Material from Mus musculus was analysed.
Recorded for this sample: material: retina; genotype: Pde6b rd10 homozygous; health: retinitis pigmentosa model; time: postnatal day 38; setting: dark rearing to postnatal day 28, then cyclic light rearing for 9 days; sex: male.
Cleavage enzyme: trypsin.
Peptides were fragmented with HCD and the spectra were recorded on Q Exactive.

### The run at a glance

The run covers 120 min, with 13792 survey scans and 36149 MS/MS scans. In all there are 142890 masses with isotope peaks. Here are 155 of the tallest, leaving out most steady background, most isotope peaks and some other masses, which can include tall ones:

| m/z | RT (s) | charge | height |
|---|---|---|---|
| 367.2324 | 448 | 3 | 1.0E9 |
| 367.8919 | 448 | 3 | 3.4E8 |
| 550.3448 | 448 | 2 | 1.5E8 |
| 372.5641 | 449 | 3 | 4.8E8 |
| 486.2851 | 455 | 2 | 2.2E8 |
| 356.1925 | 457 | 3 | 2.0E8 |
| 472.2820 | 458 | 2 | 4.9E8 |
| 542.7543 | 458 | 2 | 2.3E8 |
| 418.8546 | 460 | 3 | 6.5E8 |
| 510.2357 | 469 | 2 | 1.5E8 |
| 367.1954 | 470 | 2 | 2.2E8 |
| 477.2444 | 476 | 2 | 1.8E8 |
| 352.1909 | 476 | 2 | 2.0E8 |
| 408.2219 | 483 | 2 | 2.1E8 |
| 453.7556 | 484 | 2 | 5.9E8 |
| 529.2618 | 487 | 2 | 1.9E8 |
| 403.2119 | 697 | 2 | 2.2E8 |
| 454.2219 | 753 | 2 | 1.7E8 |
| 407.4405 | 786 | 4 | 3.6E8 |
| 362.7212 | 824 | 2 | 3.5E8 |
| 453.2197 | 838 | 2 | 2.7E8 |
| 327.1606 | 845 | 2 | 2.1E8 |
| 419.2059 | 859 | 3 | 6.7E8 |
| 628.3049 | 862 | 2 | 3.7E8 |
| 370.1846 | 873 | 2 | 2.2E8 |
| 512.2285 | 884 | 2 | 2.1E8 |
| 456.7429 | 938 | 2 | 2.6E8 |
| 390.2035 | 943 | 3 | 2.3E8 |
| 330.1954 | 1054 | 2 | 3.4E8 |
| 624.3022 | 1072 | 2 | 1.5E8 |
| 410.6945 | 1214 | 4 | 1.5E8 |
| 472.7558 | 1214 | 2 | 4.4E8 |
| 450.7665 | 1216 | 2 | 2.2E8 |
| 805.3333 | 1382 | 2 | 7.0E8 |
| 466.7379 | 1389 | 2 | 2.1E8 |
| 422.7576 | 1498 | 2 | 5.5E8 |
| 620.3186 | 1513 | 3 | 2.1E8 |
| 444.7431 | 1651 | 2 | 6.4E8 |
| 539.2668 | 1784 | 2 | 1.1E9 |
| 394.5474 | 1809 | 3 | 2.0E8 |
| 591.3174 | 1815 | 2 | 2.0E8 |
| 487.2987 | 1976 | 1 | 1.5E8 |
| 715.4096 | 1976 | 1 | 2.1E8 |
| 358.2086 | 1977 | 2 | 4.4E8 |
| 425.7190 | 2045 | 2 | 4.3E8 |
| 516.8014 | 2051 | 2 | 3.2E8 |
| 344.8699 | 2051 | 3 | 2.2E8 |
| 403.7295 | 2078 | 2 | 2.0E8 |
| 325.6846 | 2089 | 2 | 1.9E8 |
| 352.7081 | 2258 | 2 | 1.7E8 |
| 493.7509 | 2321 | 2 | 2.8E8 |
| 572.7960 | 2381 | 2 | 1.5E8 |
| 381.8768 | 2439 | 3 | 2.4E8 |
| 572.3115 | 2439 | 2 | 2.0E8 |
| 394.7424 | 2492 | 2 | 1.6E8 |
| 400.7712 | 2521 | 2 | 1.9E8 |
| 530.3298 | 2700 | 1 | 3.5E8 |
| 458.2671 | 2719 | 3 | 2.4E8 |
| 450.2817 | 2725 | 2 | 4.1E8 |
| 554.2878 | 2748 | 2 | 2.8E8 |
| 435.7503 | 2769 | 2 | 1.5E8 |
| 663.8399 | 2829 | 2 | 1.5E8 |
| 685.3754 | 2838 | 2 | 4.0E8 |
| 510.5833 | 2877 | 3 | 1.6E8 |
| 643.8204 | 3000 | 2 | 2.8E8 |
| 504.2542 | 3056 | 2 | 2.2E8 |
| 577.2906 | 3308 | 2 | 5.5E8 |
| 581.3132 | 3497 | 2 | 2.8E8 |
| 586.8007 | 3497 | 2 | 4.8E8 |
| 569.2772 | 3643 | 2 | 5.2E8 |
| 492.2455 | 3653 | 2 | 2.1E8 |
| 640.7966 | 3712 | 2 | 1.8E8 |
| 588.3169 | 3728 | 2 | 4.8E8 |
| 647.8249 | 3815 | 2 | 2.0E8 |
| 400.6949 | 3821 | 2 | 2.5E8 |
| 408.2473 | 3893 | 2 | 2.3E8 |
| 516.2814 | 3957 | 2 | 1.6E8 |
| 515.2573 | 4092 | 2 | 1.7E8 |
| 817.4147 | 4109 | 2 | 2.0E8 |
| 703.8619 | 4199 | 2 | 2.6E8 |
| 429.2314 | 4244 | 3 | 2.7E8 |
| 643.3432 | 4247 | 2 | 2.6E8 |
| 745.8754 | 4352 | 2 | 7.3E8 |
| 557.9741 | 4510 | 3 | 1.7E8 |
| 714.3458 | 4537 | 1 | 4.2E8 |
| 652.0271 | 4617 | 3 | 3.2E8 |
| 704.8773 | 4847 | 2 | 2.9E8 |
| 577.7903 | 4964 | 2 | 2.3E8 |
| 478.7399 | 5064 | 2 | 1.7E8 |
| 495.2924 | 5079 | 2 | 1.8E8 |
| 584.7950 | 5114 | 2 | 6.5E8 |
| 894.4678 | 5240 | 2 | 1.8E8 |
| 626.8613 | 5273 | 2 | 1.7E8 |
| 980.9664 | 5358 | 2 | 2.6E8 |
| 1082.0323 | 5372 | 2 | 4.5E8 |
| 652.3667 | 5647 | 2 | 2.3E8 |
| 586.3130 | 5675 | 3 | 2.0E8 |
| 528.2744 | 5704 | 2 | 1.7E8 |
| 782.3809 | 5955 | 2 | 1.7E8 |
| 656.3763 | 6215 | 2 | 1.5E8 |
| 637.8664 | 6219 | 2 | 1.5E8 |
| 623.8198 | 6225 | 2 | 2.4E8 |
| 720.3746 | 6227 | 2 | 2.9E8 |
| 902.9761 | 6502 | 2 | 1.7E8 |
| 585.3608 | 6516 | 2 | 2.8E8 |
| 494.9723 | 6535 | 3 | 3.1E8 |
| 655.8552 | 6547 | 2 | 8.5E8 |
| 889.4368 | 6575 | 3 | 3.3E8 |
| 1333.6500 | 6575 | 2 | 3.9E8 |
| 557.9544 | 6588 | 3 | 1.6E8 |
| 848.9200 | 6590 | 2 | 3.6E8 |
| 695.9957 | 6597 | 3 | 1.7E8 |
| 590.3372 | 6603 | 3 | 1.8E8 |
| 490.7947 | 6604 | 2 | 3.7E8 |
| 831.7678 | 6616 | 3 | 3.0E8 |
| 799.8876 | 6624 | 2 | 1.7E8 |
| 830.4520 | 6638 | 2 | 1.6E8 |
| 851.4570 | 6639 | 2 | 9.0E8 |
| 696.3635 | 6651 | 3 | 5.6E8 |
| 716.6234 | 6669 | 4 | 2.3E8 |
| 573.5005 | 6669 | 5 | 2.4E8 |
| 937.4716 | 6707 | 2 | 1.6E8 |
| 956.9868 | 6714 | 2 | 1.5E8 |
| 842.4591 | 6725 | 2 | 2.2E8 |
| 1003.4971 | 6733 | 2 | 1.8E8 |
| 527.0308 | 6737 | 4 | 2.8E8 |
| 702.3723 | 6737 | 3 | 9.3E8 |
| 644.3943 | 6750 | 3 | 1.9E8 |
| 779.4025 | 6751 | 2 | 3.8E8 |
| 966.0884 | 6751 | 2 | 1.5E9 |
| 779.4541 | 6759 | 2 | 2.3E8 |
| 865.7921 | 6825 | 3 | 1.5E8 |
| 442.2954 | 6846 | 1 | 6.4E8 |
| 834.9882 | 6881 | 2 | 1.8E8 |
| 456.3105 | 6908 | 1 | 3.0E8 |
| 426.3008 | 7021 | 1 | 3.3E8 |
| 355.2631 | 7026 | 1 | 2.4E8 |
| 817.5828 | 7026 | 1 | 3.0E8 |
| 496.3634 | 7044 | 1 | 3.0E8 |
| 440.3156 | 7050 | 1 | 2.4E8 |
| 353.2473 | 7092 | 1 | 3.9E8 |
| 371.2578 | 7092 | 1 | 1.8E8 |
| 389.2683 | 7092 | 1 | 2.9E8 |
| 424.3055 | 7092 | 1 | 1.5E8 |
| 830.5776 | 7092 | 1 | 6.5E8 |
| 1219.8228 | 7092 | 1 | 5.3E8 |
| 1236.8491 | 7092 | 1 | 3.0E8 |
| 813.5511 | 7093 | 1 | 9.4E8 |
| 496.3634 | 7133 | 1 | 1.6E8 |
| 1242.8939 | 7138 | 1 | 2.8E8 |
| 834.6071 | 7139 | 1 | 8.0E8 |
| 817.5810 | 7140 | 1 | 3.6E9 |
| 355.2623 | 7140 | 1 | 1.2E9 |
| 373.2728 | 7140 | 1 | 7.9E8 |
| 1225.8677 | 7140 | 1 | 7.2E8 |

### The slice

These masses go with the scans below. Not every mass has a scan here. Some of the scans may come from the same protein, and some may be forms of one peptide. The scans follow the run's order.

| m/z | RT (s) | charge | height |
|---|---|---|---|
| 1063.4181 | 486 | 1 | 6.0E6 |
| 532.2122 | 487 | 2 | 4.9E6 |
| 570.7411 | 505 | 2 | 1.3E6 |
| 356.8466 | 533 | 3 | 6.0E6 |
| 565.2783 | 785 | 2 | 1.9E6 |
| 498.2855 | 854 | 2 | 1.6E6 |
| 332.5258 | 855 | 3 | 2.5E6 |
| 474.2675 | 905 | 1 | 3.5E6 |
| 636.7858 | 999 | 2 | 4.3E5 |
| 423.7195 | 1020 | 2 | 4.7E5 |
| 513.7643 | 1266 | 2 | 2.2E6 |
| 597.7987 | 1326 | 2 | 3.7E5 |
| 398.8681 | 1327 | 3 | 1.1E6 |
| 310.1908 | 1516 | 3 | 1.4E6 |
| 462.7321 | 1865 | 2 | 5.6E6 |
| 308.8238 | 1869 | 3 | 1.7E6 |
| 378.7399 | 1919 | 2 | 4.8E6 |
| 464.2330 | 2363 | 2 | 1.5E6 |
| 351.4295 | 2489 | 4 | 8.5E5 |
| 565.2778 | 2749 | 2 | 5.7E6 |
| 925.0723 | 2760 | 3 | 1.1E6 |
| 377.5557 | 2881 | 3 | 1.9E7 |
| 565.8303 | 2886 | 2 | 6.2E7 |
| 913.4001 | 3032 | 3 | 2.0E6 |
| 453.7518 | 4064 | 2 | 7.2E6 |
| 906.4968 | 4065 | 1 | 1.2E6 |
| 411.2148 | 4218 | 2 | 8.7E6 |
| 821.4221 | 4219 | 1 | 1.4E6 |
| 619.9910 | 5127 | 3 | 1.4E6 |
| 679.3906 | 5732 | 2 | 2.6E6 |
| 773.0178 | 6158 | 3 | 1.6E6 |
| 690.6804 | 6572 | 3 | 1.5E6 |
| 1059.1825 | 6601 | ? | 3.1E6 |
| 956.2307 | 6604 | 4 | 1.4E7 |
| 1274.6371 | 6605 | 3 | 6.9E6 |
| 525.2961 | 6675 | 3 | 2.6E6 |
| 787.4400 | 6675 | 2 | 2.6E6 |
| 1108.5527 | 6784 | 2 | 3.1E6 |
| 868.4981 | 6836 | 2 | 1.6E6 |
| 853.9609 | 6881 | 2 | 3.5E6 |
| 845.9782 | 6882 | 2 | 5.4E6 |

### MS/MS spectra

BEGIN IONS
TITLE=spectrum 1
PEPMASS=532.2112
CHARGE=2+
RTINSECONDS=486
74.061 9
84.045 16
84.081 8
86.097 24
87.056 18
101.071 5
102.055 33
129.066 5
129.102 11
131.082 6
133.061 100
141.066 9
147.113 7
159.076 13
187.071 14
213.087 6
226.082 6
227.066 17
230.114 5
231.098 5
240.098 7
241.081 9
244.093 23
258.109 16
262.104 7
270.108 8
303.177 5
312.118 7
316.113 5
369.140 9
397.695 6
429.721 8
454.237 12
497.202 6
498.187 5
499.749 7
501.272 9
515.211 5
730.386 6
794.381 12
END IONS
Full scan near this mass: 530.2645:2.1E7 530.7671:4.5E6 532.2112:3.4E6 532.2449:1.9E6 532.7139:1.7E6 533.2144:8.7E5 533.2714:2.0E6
Annotated peaks: 133.061 = y1 +N; 262.104 = y2 +E; 258.109 = b2 +QE; 515.211 = b5 +AGE; 244.093 = y2-H2O; 240.098 = b2-H2O; 241.081 = b2-NH3; 312.118 = b3-NH3; 369.140 = b4-NH3; 497.202 = b5-H2O; 498.187 = b5-NH3; 101.071 = a1; 230.114 = a2; 129.066 = int. AG; 131.082 = int. GT-CO; 141.066 = int. GT-H2O; 159.076 = int. GT; 187.071 = int. GE; 213.087 = int. TE-H2O; 231.098 = int. TE; 316.113 = int. GEE; 74.061 = immonium T; 84.045 = immonium E-H2O; 87.056 = immonium N; 102.055 = immonium E
Candidate: QEAGEEGTEN
Confidence: good
Close rivals: none

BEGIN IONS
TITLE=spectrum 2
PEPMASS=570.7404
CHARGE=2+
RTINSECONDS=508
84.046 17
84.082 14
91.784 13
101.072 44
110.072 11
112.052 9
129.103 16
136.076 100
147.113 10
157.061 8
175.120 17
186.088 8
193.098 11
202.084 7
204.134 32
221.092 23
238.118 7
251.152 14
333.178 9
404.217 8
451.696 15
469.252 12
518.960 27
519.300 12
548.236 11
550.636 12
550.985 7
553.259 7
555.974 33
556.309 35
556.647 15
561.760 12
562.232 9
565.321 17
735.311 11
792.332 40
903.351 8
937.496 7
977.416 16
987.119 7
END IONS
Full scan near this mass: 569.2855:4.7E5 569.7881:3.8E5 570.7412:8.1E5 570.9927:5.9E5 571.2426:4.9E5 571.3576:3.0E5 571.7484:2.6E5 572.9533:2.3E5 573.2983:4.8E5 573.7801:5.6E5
Annotated peaks: 147.113 = y1 +K; 204.134 = y2 +G; 333.178 = y3 +E; 404.217 = y4 +A; 735.311 = y7 +GNC[Carbamidomethyl]; 792.332 = y8 +G; 977.416 = y10 +GQ; 221.092 = b2 +YG; 129.103 = y1-H2O; 451.696 = y9-H2O++; 193.098 = a2; 562.232 = parent-NH3++; 186.088 = int. GQ; 84.046 = immonium E-H2O; 84.082 = immonium K-NH3; 101.072 = immonium Q; 136.076 = immonium Y
Candidate: YGQGGNC[Carbamidomethyl]AEGK
Confidence: firm
Close rivals: none

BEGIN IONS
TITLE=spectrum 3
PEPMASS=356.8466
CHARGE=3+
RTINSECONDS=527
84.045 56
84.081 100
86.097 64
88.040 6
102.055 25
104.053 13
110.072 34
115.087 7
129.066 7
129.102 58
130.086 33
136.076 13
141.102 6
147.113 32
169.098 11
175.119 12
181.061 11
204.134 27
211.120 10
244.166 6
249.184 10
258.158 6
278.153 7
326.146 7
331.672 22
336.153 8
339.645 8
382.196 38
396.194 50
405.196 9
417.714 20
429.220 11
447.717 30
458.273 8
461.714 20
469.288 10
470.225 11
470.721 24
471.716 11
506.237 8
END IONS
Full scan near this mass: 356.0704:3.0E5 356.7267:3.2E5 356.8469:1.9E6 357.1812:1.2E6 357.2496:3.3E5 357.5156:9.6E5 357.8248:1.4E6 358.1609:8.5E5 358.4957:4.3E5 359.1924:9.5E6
Annotated peaks: 147.113 = y1 +K; 278.153 = y2 +M; 506.237 = b4; 331.672 = b5++ +R; 396.194 = b6++ +E; 461.714 = b7++ +M; 129.102 = y1-H2O; 130.086 = y1-NH3; 211.120 = b2-NH3; 84.045 = immonium E-H2O; 84.081 = immonium K-NH3; 88.040 = immonium D; 102.055 = immonium E; 104.053 = immonium M; 136.076 = immonium Y
Candidate: ARYDREMK
Confidence: firm
Close rivals: none

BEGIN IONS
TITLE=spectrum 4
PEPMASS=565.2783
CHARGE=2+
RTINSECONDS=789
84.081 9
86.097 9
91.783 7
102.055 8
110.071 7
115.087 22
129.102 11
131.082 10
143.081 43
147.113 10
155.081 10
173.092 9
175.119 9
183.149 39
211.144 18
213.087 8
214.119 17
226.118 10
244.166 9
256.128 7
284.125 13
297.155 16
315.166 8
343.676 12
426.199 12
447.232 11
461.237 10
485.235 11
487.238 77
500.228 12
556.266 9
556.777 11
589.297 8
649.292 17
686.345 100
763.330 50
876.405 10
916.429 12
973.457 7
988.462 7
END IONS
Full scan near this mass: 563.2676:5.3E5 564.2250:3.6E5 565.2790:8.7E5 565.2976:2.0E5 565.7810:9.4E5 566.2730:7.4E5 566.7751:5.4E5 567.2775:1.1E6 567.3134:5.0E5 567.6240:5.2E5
Annotated peaks: 147.113 = y1 +K; 461.237 = y5; 589.297 = y7 +GA; 686.345 = y8 +P; 343.676 = y8++; 916.429 = y10 +TE; 143.081 = b2 +AA; 214.119 = b3 +A; 315.166 = b4 +T; 129.102 = y1-H2O; 485.235 = y11-H2O++; 297.155 = b4-H2O; 426.199 = b5-H2O; 115.087 = a2; 556.266 = parent-H2O++; 155.081 = int. PG; 173.092 = int. AT; 226.118 = int. PGA; 284.125 = int. EPG; 84.081 = immonium K-NH3; 102.055 = immonium E
Candidate: AAATEPGAGAADK
Confidence: firm
Close rivals: none

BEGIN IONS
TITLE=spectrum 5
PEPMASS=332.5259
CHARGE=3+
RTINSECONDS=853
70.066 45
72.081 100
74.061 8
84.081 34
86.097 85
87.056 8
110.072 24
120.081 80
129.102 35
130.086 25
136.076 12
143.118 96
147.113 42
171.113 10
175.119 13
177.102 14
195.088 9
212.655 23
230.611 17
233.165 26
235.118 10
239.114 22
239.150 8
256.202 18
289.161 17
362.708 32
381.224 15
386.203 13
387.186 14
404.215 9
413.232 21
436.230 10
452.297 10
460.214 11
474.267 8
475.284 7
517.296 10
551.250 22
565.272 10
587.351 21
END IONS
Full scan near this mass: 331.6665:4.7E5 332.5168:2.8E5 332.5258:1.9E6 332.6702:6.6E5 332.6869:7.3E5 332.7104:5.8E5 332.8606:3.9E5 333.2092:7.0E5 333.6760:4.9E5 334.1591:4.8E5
Annotated peaks: 147.113 = y1 +K; 74.061 = y1++; 474.267 = y4 +NNV; 587.351 = y5 +L; 362.708 = y6++ +H; 413.232 = y7++ +T; 171.113 = b2 +AV; 129.102 = y1-H2O; 130.086 = y1-NH3; 143.118 = a2; 239.114 = int. TH; 72.081 = immonium V; 84.081 = immonium K-NH3; 86.097 = immonium L/I; 87.056 = immonium N; 110.072 = immonium H
Candidate: AVTHLNNVK
Confidence: firm
Close rivals: none

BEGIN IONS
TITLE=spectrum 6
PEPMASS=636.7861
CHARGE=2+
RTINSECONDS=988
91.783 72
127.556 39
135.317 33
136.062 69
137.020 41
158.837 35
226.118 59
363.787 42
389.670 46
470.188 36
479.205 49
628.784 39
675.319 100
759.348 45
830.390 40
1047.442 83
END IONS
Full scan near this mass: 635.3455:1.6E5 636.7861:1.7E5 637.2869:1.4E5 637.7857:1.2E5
Annotated peaks: 479.205 = y4; 675.319 = y6 +PV; 1047.442 = y9 +EDQ; 226.118 = b2 +PQ; 470.188 = b4 +ED
Candidate: PQEDQPVC[Carbamidomethyl]SGR
Confidence: good
Close rivals: none

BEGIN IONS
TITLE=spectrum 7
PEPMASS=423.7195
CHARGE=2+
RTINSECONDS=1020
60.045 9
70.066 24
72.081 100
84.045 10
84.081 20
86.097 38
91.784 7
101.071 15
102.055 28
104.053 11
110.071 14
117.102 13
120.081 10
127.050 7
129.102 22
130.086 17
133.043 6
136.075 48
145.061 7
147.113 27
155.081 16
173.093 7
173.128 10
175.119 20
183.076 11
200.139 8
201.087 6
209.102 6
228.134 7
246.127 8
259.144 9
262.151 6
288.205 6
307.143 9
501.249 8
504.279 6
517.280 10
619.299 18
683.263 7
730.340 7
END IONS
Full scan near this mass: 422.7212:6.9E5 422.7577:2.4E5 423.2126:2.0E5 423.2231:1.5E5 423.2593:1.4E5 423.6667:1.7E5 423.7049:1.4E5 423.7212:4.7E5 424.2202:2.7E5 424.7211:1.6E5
Annotated peaks: 175.119 = y1 +R; 262.151 = y2 +S; 504.279 = y4 +LE; 619.299 = y5 +D; 228.134 = b2 +VQ; 730.340 = y6-NH3; 200.139 = a2; 60.045 = immonium S; 72.081 = immonium V; 84.045 = immonium E-H2O; 86.097 = immonium L/I; 101.071 = immonium Q; 102.055 = immonium E
Candidate: VQDLESR
Confidence: fair
Close rivals: none

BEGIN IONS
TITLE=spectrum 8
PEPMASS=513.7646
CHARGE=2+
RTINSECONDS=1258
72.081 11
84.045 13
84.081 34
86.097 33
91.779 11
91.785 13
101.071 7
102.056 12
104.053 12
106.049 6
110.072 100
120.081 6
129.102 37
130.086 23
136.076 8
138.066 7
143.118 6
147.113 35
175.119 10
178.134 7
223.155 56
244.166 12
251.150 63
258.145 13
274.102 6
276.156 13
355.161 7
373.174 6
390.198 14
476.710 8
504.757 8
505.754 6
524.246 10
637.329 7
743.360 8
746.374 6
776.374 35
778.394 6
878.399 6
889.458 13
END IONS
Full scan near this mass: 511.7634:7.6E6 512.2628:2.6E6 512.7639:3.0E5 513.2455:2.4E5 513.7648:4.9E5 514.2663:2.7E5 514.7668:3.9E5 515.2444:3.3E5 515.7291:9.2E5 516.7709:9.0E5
Annotated peaks: 147.113 = y1 +K; 276.156 = y2 +E; 390.198 = y3 +N; 776.374 = y7; 889.458 = y8 +L; 251.150 = b2 +HL; 524.246 = b5 +SDA; 637.329 = b6 +I; 129.102 = y1-H2O; 130.086 = y1-NH3; 258.145 = y2-H2O; 373.174 = y3-NH3; 223.155 = a2; 504.757 = parent-H2O++; 274.102 = int. SDA; 84.045 = immonium E-H2O; 84.081 = immonium K-NH3; 86.097 = immonium L/I; 102.056 = immonium E; 110.072 = immonium H
Candidate: HLSDAINEK
Confidence: firm
Close rivals: none

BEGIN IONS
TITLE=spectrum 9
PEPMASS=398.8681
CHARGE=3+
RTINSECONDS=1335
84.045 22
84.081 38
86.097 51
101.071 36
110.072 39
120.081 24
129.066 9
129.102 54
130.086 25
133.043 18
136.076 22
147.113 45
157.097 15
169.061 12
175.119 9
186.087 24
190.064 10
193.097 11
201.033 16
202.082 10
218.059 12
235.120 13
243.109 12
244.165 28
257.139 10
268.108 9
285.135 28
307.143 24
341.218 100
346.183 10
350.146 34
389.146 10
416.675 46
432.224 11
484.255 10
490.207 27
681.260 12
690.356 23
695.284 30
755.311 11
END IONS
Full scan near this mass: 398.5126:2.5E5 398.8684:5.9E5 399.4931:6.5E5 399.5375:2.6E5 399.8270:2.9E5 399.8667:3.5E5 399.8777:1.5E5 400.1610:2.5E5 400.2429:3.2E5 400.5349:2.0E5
Annotated peaks: 147.113 = y1 +K; 244.165 = y2 +P; 341.218 = y3 +P; 690.356 = y6 +PHD; 157.097 = b2 +VG; 130.086 = y1-NH3; 129.102 = a2; 243.109 = int. GQG; 350.146 = int. PHD; 84.045 = immonium Q-NH3; 84.081 = immonium K-NH3; 101.071 = immonium Q; 110.072 = immonium H; 136.076 = immonium Y
Candidate: VGQGYPHDPPK
Confidence: firm
Close rivals: none

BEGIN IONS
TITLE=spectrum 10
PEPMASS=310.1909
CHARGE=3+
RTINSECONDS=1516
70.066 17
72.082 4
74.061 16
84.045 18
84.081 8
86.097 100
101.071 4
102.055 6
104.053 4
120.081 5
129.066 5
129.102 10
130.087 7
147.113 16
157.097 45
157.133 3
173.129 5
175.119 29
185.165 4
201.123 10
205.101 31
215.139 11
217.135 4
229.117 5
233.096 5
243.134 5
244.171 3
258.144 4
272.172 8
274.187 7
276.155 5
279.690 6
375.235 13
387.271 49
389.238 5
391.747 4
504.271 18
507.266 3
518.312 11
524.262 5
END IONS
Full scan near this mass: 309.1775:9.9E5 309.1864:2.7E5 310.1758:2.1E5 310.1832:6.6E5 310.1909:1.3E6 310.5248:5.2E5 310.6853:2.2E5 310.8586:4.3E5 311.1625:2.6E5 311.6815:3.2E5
Annotated peaks: 147.113 = y1 +K; 74.061 = y1++; 244.171 = y4++ +ALR; 279.690 = y5++ +A; 129.102 = y1-H2O; 130.087 = y1-NH3; 391.747 = y7-NH3++; 102.055 = a1; 84.045 = immonium E-H2O; 84.081 = immonium K-NH3; 86.097 = immonium L/I; 101.071 = immonium Q
Candidate: EQLAALRK
Confidence: good
Close rivals: none

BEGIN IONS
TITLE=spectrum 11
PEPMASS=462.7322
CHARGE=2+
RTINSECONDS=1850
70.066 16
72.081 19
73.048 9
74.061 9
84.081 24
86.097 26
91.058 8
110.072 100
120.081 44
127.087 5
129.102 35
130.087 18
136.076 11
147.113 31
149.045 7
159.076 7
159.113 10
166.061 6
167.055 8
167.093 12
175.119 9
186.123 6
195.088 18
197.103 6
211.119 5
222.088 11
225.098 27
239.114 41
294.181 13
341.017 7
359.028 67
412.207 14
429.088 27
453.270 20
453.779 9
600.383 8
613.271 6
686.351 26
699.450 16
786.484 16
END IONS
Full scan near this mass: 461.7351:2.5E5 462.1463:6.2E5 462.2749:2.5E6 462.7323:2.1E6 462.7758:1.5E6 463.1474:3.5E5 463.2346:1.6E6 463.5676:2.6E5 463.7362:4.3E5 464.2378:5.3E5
Annotated peaks: 147.113 = y1 +K; 294.181 = y2 +F; 686.351 = y6; 412.207 = y7++ +H; 239.114 = b2 +TH; 129.102 = y1-H2O; 130.087 = y1-NH3; 613.271 = b6-H2O; 74.061 = a1; 211.119 = a2; 159.076 = int. SA; 197.103 = int. HS-CO; 225.098 = int. HS; 84.081 = immonium K-NH3; 110.072 = immonium H; 120.081 = immonium F
Candidate: THSASFFK
Confidence: firm
Close rivals: none

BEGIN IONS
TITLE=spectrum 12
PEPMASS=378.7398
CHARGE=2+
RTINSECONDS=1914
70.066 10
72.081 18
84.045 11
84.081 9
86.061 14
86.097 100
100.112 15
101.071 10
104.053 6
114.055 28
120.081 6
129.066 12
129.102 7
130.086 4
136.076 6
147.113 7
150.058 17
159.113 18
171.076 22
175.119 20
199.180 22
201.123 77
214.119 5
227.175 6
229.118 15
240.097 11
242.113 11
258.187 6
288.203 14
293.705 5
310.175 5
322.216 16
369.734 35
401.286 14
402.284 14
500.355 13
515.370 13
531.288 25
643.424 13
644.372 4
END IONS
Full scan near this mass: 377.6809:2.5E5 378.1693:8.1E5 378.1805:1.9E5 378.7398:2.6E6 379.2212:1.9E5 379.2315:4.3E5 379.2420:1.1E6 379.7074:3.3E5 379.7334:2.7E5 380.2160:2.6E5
Annotated peaks: 147.113 = y1 +K; 402.284 = y3 +VR; 515.370 = y4 +L; 258.187 = y4++; 293.705 = y5++ +A; 643.424 = y6 +G; 322.216 = y6++; 114.055 = b1 +[Acetyl]-A; 171.076 = b2 +G; 242.113 = b3 +A; 129.102 = y1-H2O; 130.086 = y1-NH3; 86.061 = a1; 214.119 = a3; 369.734 = parent-H2O++; 101.071 = int. GA-CO; 129.066 = int. GA; 72.081 = immonium V; 84.081 = immonium K-NH3; 86.097 = immonium L/I
Candidate: [Acetyl]-AGALVRK
Confidence: firm
Close rivals: none

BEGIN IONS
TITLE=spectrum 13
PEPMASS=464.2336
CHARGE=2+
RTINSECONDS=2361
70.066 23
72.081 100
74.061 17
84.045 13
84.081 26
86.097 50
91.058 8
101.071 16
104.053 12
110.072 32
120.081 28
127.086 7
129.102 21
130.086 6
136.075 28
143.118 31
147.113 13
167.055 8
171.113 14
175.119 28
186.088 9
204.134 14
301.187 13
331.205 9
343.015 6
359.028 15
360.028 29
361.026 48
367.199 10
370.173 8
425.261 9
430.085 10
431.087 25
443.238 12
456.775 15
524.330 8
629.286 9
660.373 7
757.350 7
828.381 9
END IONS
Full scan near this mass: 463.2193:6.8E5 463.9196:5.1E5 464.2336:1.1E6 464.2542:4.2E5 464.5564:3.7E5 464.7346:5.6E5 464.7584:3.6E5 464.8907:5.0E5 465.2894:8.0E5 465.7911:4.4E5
Annotated peaks: 147.113 = y1 +K; 204.134 = y2 +G; 367.199 = y3 +Y; 629.286 = y5 +FD; 757.350 = y6 +Q; 828.381 = y7 +A; 171.113 = b2 +VA; 129.102 = y1-H2O; 130.086 = y1-NH3; 370.173 = y6-H2O++; 143.118 = a2; 72.081 = immonium V; 84.045 = immonium Q-NH3; 84.081 = immonium K-NH3; 101.071 = immonium Q; 120.081 = immonium F; 136.075 = immonium Y
Candidate: VAQFDYGK
Confidence: firm
Close rivals: none

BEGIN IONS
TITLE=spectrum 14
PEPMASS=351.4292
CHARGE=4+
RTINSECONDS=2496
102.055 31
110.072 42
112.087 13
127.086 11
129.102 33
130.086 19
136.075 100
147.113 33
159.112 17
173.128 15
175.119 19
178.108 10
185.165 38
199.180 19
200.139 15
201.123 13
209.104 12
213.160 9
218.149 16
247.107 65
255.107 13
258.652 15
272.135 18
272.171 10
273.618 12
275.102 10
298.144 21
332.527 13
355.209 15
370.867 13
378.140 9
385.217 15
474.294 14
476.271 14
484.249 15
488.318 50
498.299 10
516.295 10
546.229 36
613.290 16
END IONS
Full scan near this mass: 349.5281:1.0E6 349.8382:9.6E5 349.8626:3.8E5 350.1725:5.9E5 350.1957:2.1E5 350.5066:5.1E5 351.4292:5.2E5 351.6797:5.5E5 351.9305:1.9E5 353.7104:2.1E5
Annotated peaks: 147.113 = y1 +K; 218.149 = y2 +A; 355.209 = y3 +H; 178.108 = y3++; 484.249 = y4 +E; 613.290 = y5 +E; 332.527 = y8+++ +RLL; 370.867 = y9+++ +D; 129.102 = y1-H2O; 130.086 = y1-NH3; 200.139 = y2-H2O; 201.123 = y2-NH3; 298.144 = y5-H2O++; 275.102 = b2-H2O; 546.229 = b4-H2O; 273.618 = b4-H2O++; 102.055 = a1; 209.104 = int. HA; 272.135 = int. DR; 385.217 = int. DRL; 498.299 = int. DRLL; 110.072 = immonium H; 112.087 = immonium R-NH3; 136.075 = immonium Y
Candidate: EYDRLLEEHAK
Confidence: firm
Close rivals: none

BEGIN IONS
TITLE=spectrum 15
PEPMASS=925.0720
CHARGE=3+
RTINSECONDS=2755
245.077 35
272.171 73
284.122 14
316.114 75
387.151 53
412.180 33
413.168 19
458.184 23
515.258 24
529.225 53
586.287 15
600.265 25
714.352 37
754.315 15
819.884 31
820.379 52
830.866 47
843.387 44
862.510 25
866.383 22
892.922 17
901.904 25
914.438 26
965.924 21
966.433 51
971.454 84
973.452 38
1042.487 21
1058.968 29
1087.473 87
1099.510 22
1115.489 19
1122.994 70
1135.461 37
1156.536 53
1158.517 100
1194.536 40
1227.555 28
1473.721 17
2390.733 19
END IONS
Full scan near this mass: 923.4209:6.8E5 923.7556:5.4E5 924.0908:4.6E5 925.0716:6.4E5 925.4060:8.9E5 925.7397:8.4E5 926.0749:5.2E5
Annotated peaks: 272.171 = y2 +PR; 515.258 = y5 +GGE; 586.287 = y6 +A; 714.352 = y8 +GA; 843.387 = y9 +E; 914.438 = y10 +A; 971.454 = y11 +G; 1042.487 = y12 +A; 1099.510 = y13 +G; 1156.536 = y14 +G; 1227.555 = y15 +A; 830.866 = y19++; 866.383 = y20++ +A; 901.904 = y21++ +A; 965.924 = y23++ +GA; 1058.968 = y25++ +GE; 1087.473 = y26++ +G; 1122.994 = y27++ +A; 1158.517 = y28++ +A; 245.077 = b2 +DE; 316.114 = b3 +A; 387.151 = b4 +A; 458.184 = b5 +A; 529.225 = b6 +A; 600.265 = b7 +A; 284.122 = int. GEP
Candidate: DEAAAAAGGEGAAAPGEQAGGAGAEGAAGGEPR with a sodium ion in place of a proton (+21.982 Da); the site is not settled
Confidence: good
Close rivals: none

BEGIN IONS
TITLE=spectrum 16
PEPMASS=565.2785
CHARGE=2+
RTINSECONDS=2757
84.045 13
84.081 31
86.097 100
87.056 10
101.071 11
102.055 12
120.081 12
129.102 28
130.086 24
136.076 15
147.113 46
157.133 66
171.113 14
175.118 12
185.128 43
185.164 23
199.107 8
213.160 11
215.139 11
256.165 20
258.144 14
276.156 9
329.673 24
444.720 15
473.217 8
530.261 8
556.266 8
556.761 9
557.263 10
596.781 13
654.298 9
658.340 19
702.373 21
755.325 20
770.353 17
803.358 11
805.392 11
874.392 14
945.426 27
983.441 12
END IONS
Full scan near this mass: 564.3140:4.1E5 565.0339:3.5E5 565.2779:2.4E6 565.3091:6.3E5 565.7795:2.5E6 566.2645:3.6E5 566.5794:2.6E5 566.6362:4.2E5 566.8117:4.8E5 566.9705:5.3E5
Annotated peaks: 147.113 = y1 +K; 276.156 = y2 +E; 803.358 = y7; 874.392 = y8 +A; 945.426 = y9 +A; 473.217 = y9++; 185.128 = b2 +AL; 256.165 = b3 +A; 755.325 = b8; 983.441 = b10 +VE; 129.102 = y1-H2O; 130.086 = y1-NH3; 258.144 = y2-H2O; 157.133 = a2; 556.761 = parent-NH3++; 84.045 = immonium E-H2O; 84.081 = immonium K-NH3; 86.097 = immonium L/I; 102.055 = immonium E; 136.076 = immonium Y; 557.263 = parent-NH3++ M+1
Candidate: ALAAAGYDVEK and a sodium ion in place of a proton (+21.982 Da), position not fixed by the fragments
Confidence: good
Close rivals: none

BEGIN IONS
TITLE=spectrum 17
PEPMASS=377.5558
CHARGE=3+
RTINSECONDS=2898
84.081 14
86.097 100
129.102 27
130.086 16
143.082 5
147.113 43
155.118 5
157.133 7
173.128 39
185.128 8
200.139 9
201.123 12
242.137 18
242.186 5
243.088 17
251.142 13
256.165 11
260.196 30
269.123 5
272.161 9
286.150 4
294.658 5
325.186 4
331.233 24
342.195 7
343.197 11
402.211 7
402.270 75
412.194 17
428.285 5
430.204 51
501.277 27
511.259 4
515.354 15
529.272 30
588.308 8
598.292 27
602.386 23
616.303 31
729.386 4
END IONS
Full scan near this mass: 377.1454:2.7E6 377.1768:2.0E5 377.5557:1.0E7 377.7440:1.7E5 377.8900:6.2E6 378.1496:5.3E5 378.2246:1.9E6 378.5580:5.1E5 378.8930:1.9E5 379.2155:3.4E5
Annotated peaks: 147.113 = y1 +K; 260.196 = y2 +L; 331.233 = y3 +A; 402.270 = y4 +A; 515.354 = y5 +L; 602.386 = y6 +S; 286.150 = b2 +ER; 430.204 = b4 +SG; 529.272 = b5 +V; 616.303 = b6 +S; 729.386 = b7 +L; 129.102 = y1-H2O; 130.086 = y1-NH3; 242.186 = y2-H2O; 269.123 = b2-NH3; 412.194 = b4-H2O; 511.259 = b5-H2O; 598.292 = b6-H2O; 402.211 = a4; 501.277 = a5; 588.308 = a6; 143.082 = int. AA; 157.133 = int. LA-CO; 173.128 = int. SL-CO; 185.128 = int. LA; 201.123 = int. SL; 256.165 = int. LAA; 272.161 = int. SLA; 343.197 = int. SLAA; 84.081 = immonium K-NH3; 86.097 = immonium L/I
Candidate: ERSGVSLAALK
Confidence: firm
Close rivals: none

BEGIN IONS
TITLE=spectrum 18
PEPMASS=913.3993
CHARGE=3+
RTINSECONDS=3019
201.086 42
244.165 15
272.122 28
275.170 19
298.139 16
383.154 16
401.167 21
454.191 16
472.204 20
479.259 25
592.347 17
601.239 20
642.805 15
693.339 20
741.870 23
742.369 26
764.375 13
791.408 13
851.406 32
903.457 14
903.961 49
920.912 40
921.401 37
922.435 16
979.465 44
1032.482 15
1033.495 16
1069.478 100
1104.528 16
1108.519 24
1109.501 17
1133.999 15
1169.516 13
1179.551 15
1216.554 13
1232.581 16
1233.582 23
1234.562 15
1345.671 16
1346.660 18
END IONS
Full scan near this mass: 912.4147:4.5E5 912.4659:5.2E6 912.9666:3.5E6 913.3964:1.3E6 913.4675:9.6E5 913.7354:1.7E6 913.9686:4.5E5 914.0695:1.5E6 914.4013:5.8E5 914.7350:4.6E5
Annotated peaks: 244.165 = y2 +PK; 693.339 = y7; 764.375 = y8 +A; 851.406 = y9 +S; 922.435 = y10 +A; 979.465 = y11 +G; 1108.519 = y12 +E; 1179.551 = y13 +A; 1069.478 = y23++; 1133.999 = y24++ +E; 1169.516 = y25++ +A; 201.086 = b2 +EA; 272.122 = b3 +A; 401.167 = b4 +E; 472.204 = b5 +A; 601.239 = b6 +E; 383.154 = b4-H2O; 454.191 = b5-H2O; 298.139 = int. AEP
Candidate: EAAEAEPAEPSSPAAEAEGASASSTSSPK and a sodium ion in place of a proton (+21.982 Da), position not fixed by the fragments
Confidence: tentative
Close rivals: none

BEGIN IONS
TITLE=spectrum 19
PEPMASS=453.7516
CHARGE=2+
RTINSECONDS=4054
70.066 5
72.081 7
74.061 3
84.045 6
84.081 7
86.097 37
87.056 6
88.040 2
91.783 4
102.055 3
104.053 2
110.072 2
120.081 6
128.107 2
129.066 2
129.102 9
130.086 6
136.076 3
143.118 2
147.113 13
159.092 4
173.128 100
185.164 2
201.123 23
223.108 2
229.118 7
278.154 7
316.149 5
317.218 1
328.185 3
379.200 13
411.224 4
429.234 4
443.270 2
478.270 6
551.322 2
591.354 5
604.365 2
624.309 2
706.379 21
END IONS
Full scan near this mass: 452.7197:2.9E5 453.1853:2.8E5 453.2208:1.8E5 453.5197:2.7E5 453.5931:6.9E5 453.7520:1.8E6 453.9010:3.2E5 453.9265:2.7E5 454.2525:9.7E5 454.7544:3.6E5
Annotated peaks: 147.113 = y1 +K; 278.154 = y2 +M; 379.200 = y3 +T; 478.270 = y4 +V; 591.354 = y5 +L; 706.379 = y6 +D; 201.123 = b2 +SL; 316.149 = b3 +D; 429.234 = b4 +L; 129.102 = y1-H2O; 130.086 = y1-NH3; 411.224 = b4-H2O; 173.128 = a2; 229.118 = int. LD; 328.185 = int. DLV; 72.081 = immonium V; 74.061 = immonium T; 84.081 = immonium K-NH3; 86.097 = immonium L/I; 88.040 = immonium D; 104.053 = immonium M
Candidate: SLDLVTMK
Confidence: firm
Close rivals: none

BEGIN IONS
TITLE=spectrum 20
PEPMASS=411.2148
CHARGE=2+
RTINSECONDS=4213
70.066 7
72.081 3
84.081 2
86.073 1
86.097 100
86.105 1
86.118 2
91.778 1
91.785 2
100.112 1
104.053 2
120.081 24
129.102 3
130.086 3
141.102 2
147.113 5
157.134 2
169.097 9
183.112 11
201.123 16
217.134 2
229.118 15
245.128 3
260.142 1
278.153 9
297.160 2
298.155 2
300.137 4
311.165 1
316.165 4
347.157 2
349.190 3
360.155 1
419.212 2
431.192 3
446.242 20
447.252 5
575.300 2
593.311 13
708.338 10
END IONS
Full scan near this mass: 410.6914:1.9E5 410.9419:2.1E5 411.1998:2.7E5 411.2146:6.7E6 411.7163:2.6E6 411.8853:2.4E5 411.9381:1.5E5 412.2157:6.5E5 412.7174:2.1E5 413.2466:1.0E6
Annotated peaks: 147.113 = y1 +K; 278.153 = y2 +M; 349.190 = y3 +A; 446.242 = y4 +P; 593.311 = y5 +F; 297.160 = y5++; 708.338 = y6 +D; 229.118 = b2 +LD; 129.102 = y1-H2O; 130.086 = y1-NH3; 260.142 = y2-H2O; 201.123 = a2; 141.102 = int. PA-CO; 169.097 = int. PA; 217.134 = int. FP-CO; 245.128 = int. FP; 300.137 = int. PAM; 316.165 = int. FPA; 360.155 = int. DFP; 431.192 = int. DFPA; 70.066 = immonium P; 84.081 = immonium K-NH3; 86.097 = immonium L/I; 104.053 = immonium M; 120.081 = immonium F
Candidate: LDFPAMK
Confidence: firm
Close rivals: none

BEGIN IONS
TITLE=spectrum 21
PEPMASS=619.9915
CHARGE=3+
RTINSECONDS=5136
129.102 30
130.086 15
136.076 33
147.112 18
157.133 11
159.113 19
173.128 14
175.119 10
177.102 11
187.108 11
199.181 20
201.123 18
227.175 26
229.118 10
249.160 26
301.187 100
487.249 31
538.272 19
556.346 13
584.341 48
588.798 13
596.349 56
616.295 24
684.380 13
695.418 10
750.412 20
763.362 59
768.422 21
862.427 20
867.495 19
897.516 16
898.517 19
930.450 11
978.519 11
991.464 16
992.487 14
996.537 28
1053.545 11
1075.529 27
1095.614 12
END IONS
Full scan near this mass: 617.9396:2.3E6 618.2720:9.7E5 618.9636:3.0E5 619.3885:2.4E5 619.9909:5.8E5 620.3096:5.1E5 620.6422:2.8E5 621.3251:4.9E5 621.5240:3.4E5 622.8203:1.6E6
Annotated peaks: 147.112 = y1 +K; 301.187 = y3 +PG; 487.249 = y5 +GE; 616.295 = y6 +E; 763.362 = y7 +F; 862.427 = y8 +V; 991.464 = y9 +E; 584.341 = b6; 768.422 = b8 +PS; 867.495 = b9 +V; 996.537 = b10 +E; 1095.614 = b11 +V; 129.102 = y1-H2O; 130.086 = y1-NH3; 187.108 = y2-NH3; 750.412 = b8-H2O; 978.519 = b10-H2O; 556.346 = a6; 201.123 = int. VE-CO; 229.118 = int. VE
Candidate: KVGDAIPSVEVFEGEPGK
Confidence: firm
Close rivals: none

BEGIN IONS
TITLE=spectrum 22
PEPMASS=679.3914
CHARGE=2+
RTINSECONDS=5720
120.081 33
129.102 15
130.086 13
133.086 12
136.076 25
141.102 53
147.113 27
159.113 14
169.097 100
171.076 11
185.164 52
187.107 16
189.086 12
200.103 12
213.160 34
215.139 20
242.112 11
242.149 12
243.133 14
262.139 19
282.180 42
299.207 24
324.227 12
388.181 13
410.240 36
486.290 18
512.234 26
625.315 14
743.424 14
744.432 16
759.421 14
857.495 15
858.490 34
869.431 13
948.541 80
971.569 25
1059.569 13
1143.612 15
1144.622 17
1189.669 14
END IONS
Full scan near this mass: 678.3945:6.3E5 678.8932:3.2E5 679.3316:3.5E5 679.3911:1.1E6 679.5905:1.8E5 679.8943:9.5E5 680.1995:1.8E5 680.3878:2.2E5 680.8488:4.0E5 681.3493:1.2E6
Annotated peaks: 147.113 = y1 +K; 262.139 = y2 +D; 512.234 = y4 +SY; 625.315 = y5 +I; 948.541 = y8 +PLL; 169.097 = b2 +PA; 282.180 = b3 +L; 410.240 = b4 +Q; 129.102 = y1-H2O; 130.086 = y1-NH3; 1059.569 = y9-NH3; 141.102 = a2; 242.149 = int. LQ; 324.227 = int. PLL; 136.076 = immonium Y
Candidate: PALQPLLISYDK
Confidence: firm
Close rivals: none

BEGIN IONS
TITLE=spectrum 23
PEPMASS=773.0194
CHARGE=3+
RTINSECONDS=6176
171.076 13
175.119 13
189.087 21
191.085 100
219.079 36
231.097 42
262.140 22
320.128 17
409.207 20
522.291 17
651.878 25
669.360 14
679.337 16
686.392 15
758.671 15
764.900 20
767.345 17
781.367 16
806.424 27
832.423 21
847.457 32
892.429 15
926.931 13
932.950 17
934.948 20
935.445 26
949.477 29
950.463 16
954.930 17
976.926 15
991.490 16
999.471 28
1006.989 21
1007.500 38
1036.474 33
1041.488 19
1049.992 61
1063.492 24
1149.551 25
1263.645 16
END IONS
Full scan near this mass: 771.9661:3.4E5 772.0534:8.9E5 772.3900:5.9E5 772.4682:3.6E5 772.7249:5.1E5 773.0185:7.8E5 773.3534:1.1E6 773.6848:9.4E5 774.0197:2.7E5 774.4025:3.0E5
Annotated peaks: nothing assigned
Candidate: unknown

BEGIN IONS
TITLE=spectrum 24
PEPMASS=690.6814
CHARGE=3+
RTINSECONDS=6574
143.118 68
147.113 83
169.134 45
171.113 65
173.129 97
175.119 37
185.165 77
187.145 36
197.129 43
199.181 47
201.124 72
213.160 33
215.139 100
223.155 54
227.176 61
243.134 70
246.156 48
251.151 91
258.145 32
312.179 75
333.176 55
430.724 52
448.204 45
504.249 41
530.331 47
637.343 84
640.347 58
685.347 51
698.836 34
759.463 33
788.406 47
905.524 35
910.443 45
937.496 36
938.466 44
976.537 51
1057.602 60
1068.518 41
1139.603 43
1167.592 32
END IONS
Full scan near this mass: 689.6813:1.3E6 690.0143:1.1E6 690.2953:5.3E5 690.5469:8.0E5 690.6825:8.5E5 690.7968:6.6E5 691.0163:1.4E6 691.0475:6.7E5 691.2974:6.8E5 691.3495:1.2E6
Annotated peaks: 147.113 = y1 +K; 333.176 = y3 +AD; 448.204 = y4 +D; 788.406 = y7 +NLL; 910.443 = y15++; 251.151 = b2 +HL; 640.347 = b5 +EIF; 504.249 = b8++ +HTE; 698.836 = b11++ +FQN; 430.724 = b7-H2O++; 223.155 = a2
Candidate: HLEIFHTEFQNLLDADK
Confidence: firm
Close rivals: none

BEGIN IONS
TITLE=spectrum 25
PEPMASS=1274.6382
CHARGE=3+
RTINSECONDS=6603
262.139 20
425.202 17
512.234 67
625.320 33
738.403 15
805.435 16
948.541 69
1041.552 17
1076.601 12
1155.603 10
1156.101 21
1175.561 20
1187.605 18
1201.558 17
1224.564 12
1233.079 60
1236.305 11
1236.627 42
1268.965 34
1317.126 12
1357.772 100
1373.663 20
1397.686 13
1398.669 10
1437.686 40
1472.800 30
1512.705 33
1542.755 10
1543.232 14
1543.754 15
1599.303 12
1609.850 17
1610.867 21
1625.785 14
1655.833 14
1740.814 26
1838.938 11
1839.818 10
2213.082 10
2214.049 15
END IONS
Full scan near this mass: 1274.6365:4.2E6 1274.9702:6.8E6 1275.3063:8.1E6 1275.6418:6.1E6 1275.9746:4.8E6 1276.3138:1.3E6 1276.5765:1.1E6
Against scan 22, the neutral mass is about 2464.12 Da heavier. Shared peaks include that scan's y2, y4, y5 and y8.
Annotated peaks: 262.139 = y2 +DK; 425.202 = y3 +Y; 512.234 = y4 +S; 625.320 = y5 +I; 738.403 = y6 +L; 948.541 = y8 +PL; 1076.601 = y9 +Q; 1357.772 = y12 +PAL; 1472.800 = y13 +D; 1609.850 = y14 +H; 805.435 = y14++; 1041.552 = y19++; 1155.603 = y21++ +ID; 1201.558 = b11; 1397.686 = b13 +PV; 1512.705 = b14 +D; 1625.785 = b15 +I; 1740.814 = b16 +D; 2213.082 = b21; 1175.561 = b22++ +H; 1233.079 = b23++ +D; 1317.126 = b25++ +PA; 1373.663 = b26++ +L; 1437.686 = b27++ +Q; 1542.755 = b29++ +PL; 1599.303 = b30++ +L; 1655.833 = b31++ +I; 1224.564 = b23-NH3++; 1268.965 = parent-NH3+++; 1156.101 = y21++ M+1
Candidate: DFPIANGDRQSPVDIDTATAQHDPALQPLLISYDK
Confidence: good
Close rivals: none

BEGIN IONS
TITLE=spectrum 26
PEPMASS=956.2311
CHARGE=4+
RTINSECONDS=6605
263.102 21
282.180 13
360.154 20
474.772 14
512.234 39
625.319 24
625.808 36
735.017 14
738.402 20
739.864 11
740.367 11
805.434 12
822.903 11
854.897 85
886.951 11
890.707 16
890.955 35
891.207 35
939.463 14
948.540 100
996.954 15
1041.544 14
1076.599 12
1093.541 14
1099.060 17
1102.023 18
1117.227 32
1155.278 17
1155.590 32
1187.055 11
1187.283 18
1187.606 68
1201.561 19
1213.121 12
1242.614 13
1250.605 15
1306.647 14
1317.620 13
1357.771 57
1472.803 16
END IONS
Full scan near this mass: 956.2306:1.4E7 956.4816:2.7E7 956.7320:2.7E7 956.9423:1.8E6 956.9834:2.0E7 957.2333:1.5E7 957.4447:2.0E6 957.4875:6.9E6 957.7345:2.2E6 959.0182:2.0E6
The same neutral mass as scan 25, at another charge and at about the same time. Recurring here: scan 25's y6, y8, y9, y12, y13, y14++, y19++ and y21++.
Annotated peaks: 512.234 = y4; 625.319 = y5 +I; 738.402 = y6 +L; 948.540 = y8 +PL; 474.772 = y8++; 1076.599 = y9 +Q; 1357.771 = y12 +PAL; 1472.803 = y13 +D; 805.434 = y14++ +H; 1041.544 = y19++; 1099.060 = y20++ +D; 1155.590 = y21++ +I; 1213.121 = y22++ +D; 1093.541 = y30+++; 1117.227 = y31+++ +A; 1187.283 = y33+++ +PI; 890.707 = y33++++; 263.102 = b2 +DF; 360.154 = b3 +P; 1201.561 = b11; 282.180 = int. PIA; 890.955 = y33++++ M+1; 891.207 = y33++++ M+2
Candidate: DFPIANGDRQSPVDIDTATAQHDPALQPLLISYDK
Confidence: firm
Close rivals: none

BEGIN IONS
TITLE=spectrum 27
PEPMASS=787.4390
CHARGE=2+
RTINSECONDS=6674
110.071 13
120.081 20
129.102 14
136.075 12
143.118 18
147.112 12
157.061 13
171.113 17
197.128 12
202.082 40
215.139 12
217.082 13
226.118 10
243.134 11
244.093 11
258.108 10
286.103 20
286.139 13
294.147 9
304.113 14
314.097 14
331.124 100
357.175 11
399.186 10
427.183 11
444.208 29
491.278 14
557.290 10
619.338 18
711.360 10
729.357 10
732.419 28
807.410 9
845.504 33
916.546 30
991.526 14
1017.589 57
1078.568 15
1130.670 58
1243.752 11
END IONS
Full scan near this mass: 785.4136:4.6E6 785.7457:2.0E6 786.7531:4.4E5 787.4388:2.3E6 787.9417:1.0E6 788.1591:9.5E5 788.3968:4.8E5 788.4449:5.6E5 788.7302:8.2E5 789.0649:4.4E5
Annotated peaks: 147.112 = y1 +K; 491.278 = y4 +GMR; 619.338 = y5 +Q; 732.419 = y6 +I; 845.504 = y7 +I; 916.546 = y8 +A; 1017.589 = y9 +T; 1130.670 = y10 +L; 1243.752 = y11 +I; 202.082 = b2 +SN; 331.124 = b3 +E; 444.208 = b4 +I; 557.290 = b5 +L; 129.102 = y1-H2O; 314.097 = b3-NH3; 427.183 = b4-NH3; 711.360 = b7-H2O; 197.128 = int. LT-H2O; 215.139 = int. LT; 243.134 = int. EI; 244.093 = int. NE; 357.175 = int. NEI
Candidate: SNEILTAIIQGMRK
Confidence: firm
Close rivals: none

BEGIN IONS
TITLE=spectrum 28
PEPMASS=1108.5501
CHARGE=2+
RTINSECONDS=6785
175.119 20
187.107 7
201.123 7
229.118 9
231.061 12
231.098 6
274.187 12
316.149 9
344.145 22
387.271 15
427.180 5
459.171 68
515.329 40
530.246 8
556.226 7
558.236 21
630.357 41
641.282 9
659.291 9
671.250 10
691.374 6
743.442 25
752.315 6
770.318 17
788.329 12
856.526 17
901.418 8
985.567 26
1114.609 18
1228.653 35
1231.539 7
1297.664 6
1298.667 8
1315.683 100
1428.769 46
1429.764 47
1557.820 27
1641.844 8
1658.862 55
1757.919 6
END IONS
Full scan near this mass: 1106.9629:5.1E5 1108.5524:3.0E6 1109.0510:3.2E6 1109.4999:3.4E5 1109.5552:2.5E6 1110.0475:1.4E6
Annotated peaks: 175.119 = y1 +R; 274.187 = y2 +V; 387.271 = y3 +L; 515.329 = y4 +Q; 630.357 = y5 +D; 743.442 = y6 +L; 856.526 = y7 +L; 985.567 = y8 +E; 1114.609 = y9 +E; 1228.653 = y10 +N; 1315.683 = y11 +S; 1428.769 = y12 +L; 1557.820 = y13 +E; 1658.862 = y14 +T; 1757.919 = y15 +V; 231.061 = b2 +DD; 344.145 = b3 +L; 459.171 = b4 +D; 558.236 = b5 +V; 659.291 = b6 +T; 788.329 = b7 +E; 901.418 = b8 +L; 1231.539 = b11 +SNE; 1297.664 = y11-H2O; 1298.667 = y11-NH3; 1641.844 = y14-NH3; 641.282 = b6-H2O; 770.318 = b7-H2O; 316.149 = a3; 530.246 = a5; 201.123 = int. VT; 229.118 = int. DL; 231.098 = int. TE; 1429.764 = y12 M+1
Candidate: DDLDVTELSNEELLDQLVR
Confidence: firm
Close rivals: none

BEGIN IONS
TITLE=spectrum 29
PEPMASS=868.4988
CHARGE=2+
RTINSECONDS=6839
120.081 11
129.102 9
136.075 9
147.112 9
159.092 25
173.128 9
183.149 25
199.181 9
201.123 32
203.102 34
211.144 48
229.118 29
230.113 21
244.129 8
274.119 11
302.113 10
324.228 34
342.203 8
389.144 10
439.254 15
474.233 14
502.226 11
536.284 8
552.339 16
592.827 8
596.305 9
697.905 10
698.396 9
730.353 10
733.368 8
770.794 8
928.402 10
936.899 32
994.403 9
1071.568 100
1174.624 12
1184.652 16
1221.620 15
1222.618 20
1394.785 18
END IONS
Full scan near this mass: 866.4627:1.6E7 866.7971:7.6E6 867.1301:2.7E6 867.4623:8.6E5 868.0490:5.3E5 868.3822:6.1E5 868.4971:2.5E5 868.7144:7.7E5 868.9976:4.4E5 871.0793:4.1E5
Annotated peaks: 147.112 = y1 +K; 733.368 = y7; 1071.568 = y11; 536.284 = y11++; 1184.652 = y12 +L; 592.827 = y12++; 1394.785 = y14 +PL; 697.905 = y14++; 229.118 = b2 +DL; 342.203 = b3 +L; 439.254 = b4 +P; 552.339 = b5 +L; 129.102 = y1-H2O; 201.123 = a2; 324.228 = int. LLP
Candidate: DLLPLLPGAIAGEIESK
Confidence: good
Close rivals: none

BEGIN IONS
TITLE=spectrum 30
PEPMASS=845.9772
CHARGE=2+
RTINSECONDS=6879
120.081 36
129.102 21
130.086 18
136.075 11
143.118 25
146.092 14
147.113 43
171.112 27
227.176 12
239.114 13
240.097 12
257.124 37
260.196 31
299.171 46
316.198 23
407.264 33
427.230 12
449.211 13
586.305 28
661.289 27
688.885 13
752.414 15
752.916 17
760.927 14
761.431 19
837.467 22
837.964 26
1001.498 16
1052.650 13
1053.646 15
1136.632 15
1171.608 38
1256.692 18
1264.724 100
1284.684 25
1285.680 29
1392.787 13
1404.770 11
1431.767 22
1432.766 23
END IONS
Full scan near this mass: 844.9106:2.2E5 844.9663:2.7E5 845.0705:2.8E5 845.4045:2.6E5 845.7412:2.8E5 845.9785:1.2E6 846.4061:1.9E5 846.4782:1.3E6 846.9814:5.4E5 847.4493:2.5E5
Annotated peaks: 147.113 = y1 +K; 260.196 = y2 +L; 407.264 = y3 +F; 1264.724 = y12; 1392.787 = y13 +Q; 760.927 = y14++ +Q; 171.112 = b2 +AV; 299.171 = b3 +Q; 427.230 = b4 +Q; 661.289 = b6 +PD[Cation:Na]; 1001.498 = b10; 1171.608 = b12 +LG; 1284.684 = b13 +I; 1431.767 = b14 +F; 129.102 = y1-H2O; 130.086 = y1-NH3; 752.414 = y14-NH3++; 143.118 = a2; 1256.692 = a13; 837.467 = parent-NH3++; 257.124 = int. QQ; 120.081 = immonium F; 752.916 = y14-NH3++ M+1; 761.431 = y14++ M+1; 837.964 = parent-NH3++ M+1; 1285.680 = b13 M+1; 1432.766 = b14 M+1
Candidate: AVQQPDGLAVLGIFLK with a sodium ion in place of a proton (+21.982 Da); the site is not settled
Confidence: good
Close rivals: none

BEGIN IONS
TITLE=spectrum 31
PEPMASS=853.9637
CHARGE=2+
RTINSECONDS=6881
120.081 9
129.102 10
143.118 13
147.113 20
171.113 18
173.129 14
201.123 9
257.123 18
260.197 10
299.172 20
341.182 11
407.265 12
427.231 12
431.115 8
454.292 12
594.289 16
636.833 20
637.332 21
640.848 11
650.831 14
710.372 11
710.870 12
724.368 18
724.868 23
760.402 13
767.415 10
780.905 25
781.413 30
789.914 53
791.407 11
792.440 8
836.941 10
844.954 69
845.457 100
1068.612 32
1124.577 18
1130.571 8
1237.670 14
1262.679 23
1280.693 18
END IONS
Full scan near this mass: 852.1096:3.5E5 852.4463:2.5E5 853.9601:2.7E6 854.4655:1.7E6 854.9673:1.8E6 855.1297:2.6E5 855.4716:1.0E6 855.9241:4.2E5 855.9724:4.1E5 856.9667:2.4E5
Annotated peaks: 147.113 = y1 +K; 260.197 = y2 +L; 407.265 = y3 +F; 1280.693 = y12; 640.848 = y12++; 171.113 = b2 +AV; 299.172 = b3 +Q; 427.231 = b4 +Q; 1130.571 = b11; 129.102 = y1-H2O; 1262.679 = y12-H2O; 760.402 = y14-NH3++; 143.118 = a2; 844.954 = parent-H2O++; 845.457 = parent-NH3++; 257.123 = int. QQ; 120.081 = immonium F
Candidate: AVQQPDGLAVLGIFLK, carrying a potassium ion in place of a proton (+37.956 Da) at an undetermined site
Confidence: tentative
Close rivals: none

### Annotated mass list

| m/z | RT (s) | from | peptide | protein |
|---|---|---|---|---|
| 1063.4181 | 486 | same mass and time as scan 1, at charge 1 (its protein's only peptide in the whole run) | QEAGEEGTEN | Hmgn3 (rests on one peptide) |
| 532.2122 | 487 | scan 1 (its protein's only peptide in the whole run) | QEAGEEGTEN | Hmgn3 (rests on one peptide) |
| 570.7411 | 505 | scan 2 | YGQGGNC[Carbamidomethyl]AEGK | Scrn3 |
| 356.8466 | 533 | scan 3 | ARYDREMK | Hmgb2 |
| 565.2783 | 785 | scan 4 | AAATEPGAGAADK | Marcks |
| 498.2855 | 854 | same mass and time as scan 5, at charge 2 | AVTHLNNVK | Hnrnpll |
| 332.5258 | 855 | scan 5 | AVTHLNNVK | Hnrnpll |
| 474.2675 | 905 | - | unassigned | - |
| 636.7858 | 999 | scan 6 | PQEDQPVC[Carbamidomethyl]SGR | Itgb8 |
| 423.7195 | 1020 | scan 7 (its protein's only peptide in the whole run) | VQDLESR (uncertain) | Gulp1, if the peptide is right (rests on one peptide) |
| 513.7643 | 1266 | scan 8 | HLSDAINEK | Afg3l2 |
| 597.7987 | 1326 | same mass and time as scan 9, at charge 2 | VGQGYPHDPPK | Ube2m |
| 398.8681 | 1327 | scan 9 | VGQGYPHDPPK | Ube2m |
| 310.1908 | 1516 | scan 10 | EQLAALRK | Atp5if1 |
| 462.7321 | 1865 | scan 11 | THSASFFK | Ddt |
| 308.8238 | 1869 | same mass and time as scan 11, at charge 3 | THSASFFK | Ddt |
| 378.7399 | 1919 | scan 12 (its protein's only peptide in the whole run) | [Acetyl]-AGALVRK | Mpc1 (rests on one peptide) |
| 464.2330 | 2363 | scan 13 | VAQFDYGK | Atad3a |
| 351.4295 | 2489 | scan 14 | EYDRLLEEHAK | Bcap31 |
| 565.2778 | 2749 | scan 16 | ALAAAGYDVEK with a sodium ion in place of a proton (+21.982 Da) (unlocalised) | H1-2 (or a close relative) |
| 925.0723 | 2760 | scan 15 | DEAAAAAGGEGAAAPGEQAGGAGAEGAAGGEPR with a sodium ion in place of a proton (+21.982 Da) (unlocalised) | Marcks |
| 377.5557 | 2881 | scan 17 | ERSGVSLAALK | H1-2 (or a close relative) |
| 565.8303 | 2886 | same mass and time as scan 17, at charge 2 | ERSGVSLAALK | H1-2 (or a close relative) |
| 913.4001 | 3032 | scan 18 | EAAEAEPAEPSSPAAEAEGASASSTSSPK with a sodium ion in place of a proton (+21.982 Da) (unlocalised) (only a guess) | Marcks, if the peptide is right |
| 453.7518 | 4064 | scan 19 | SLDLVTMK | Septin11 (or a close relative) |
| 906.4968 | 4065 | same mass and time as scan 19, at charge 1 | SLDLVTMK | Septin11 (or a close relative) |
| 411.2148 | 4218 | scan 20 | LDFPAMK | Glo1 |
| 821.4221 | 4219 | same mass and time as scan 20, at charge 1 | LDFPAMK | Glo1 |
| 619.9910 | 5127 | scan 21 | KVGDAIPSVEVFEGEPGK | Prdx5 |
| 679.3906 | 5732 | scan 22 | PALQPLLISYDK | Ca2 |
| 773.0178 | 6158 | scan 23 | unassigned | - |
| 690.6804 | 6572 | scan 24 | HLEIFHTEFQNLLDADK | Cul1 |
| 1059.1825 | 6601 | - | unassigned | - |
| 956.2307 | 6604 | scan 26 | DFPIANGDRQSPVDIDTATAQHDPALQPLLISYDK | Ca2 |
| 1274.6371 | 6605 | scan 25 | DFPIANGDRQSPVDIDTATAQHDPALQPLLISYDK | Ca2 |
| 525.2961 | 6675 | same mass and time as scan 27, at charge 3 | SNEILTAIIQGMRK | Kpnb1 |
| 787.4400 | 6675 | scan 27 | SNEILTAIIQGMRK | Kpnb1 |
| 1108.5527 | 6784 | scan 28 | DDLDVTELSNEELLDQLVR | Tmpo |
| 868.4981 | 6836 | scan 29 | DLLPLLPGAIAGEIESK | Itgb8 |
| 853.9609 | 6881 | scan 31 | AVQQPDGLAVLGIFLK with a potassium ion in place of a proton (+37.956 Da) (unlocalised) (only a guess) | Ca2, if the peptide is right |
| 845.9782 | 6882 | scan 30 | AVQQPDGLAVLGIFLK + a sodium ion in place of a proton (+21.982 Da) (site open) | Ca2 |

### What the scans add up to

- Scans 4 and 15: 2 peptides of Myristoylated alanine-rich C-kinase substrate (Marcks, P26645). These scans cover residues 89-101 and 187-219 of its 309 residues. Scan 18 may belong here too.
- Scans 6 and 29: 2 peptides of Integrin beta-8 (Itgb8, Q0VBD0). These scans cover residues 353-369 and 512-522 of its 767 residues.
- Scans 16 and 17: 2 peptides of Histone H1.2 (H1-2, P15864). These scans cover residues 53-63 and 65-75 of its 212 residues. Each could also come from a close relative.
- Scans 22, 25, 26 and 30: 3 peptides of Carbonic anhydrase 2 (Ca2, P00920). These scans cover residues 19-53 and 133-148 of its 260 residues. Scan 31 may belong here too.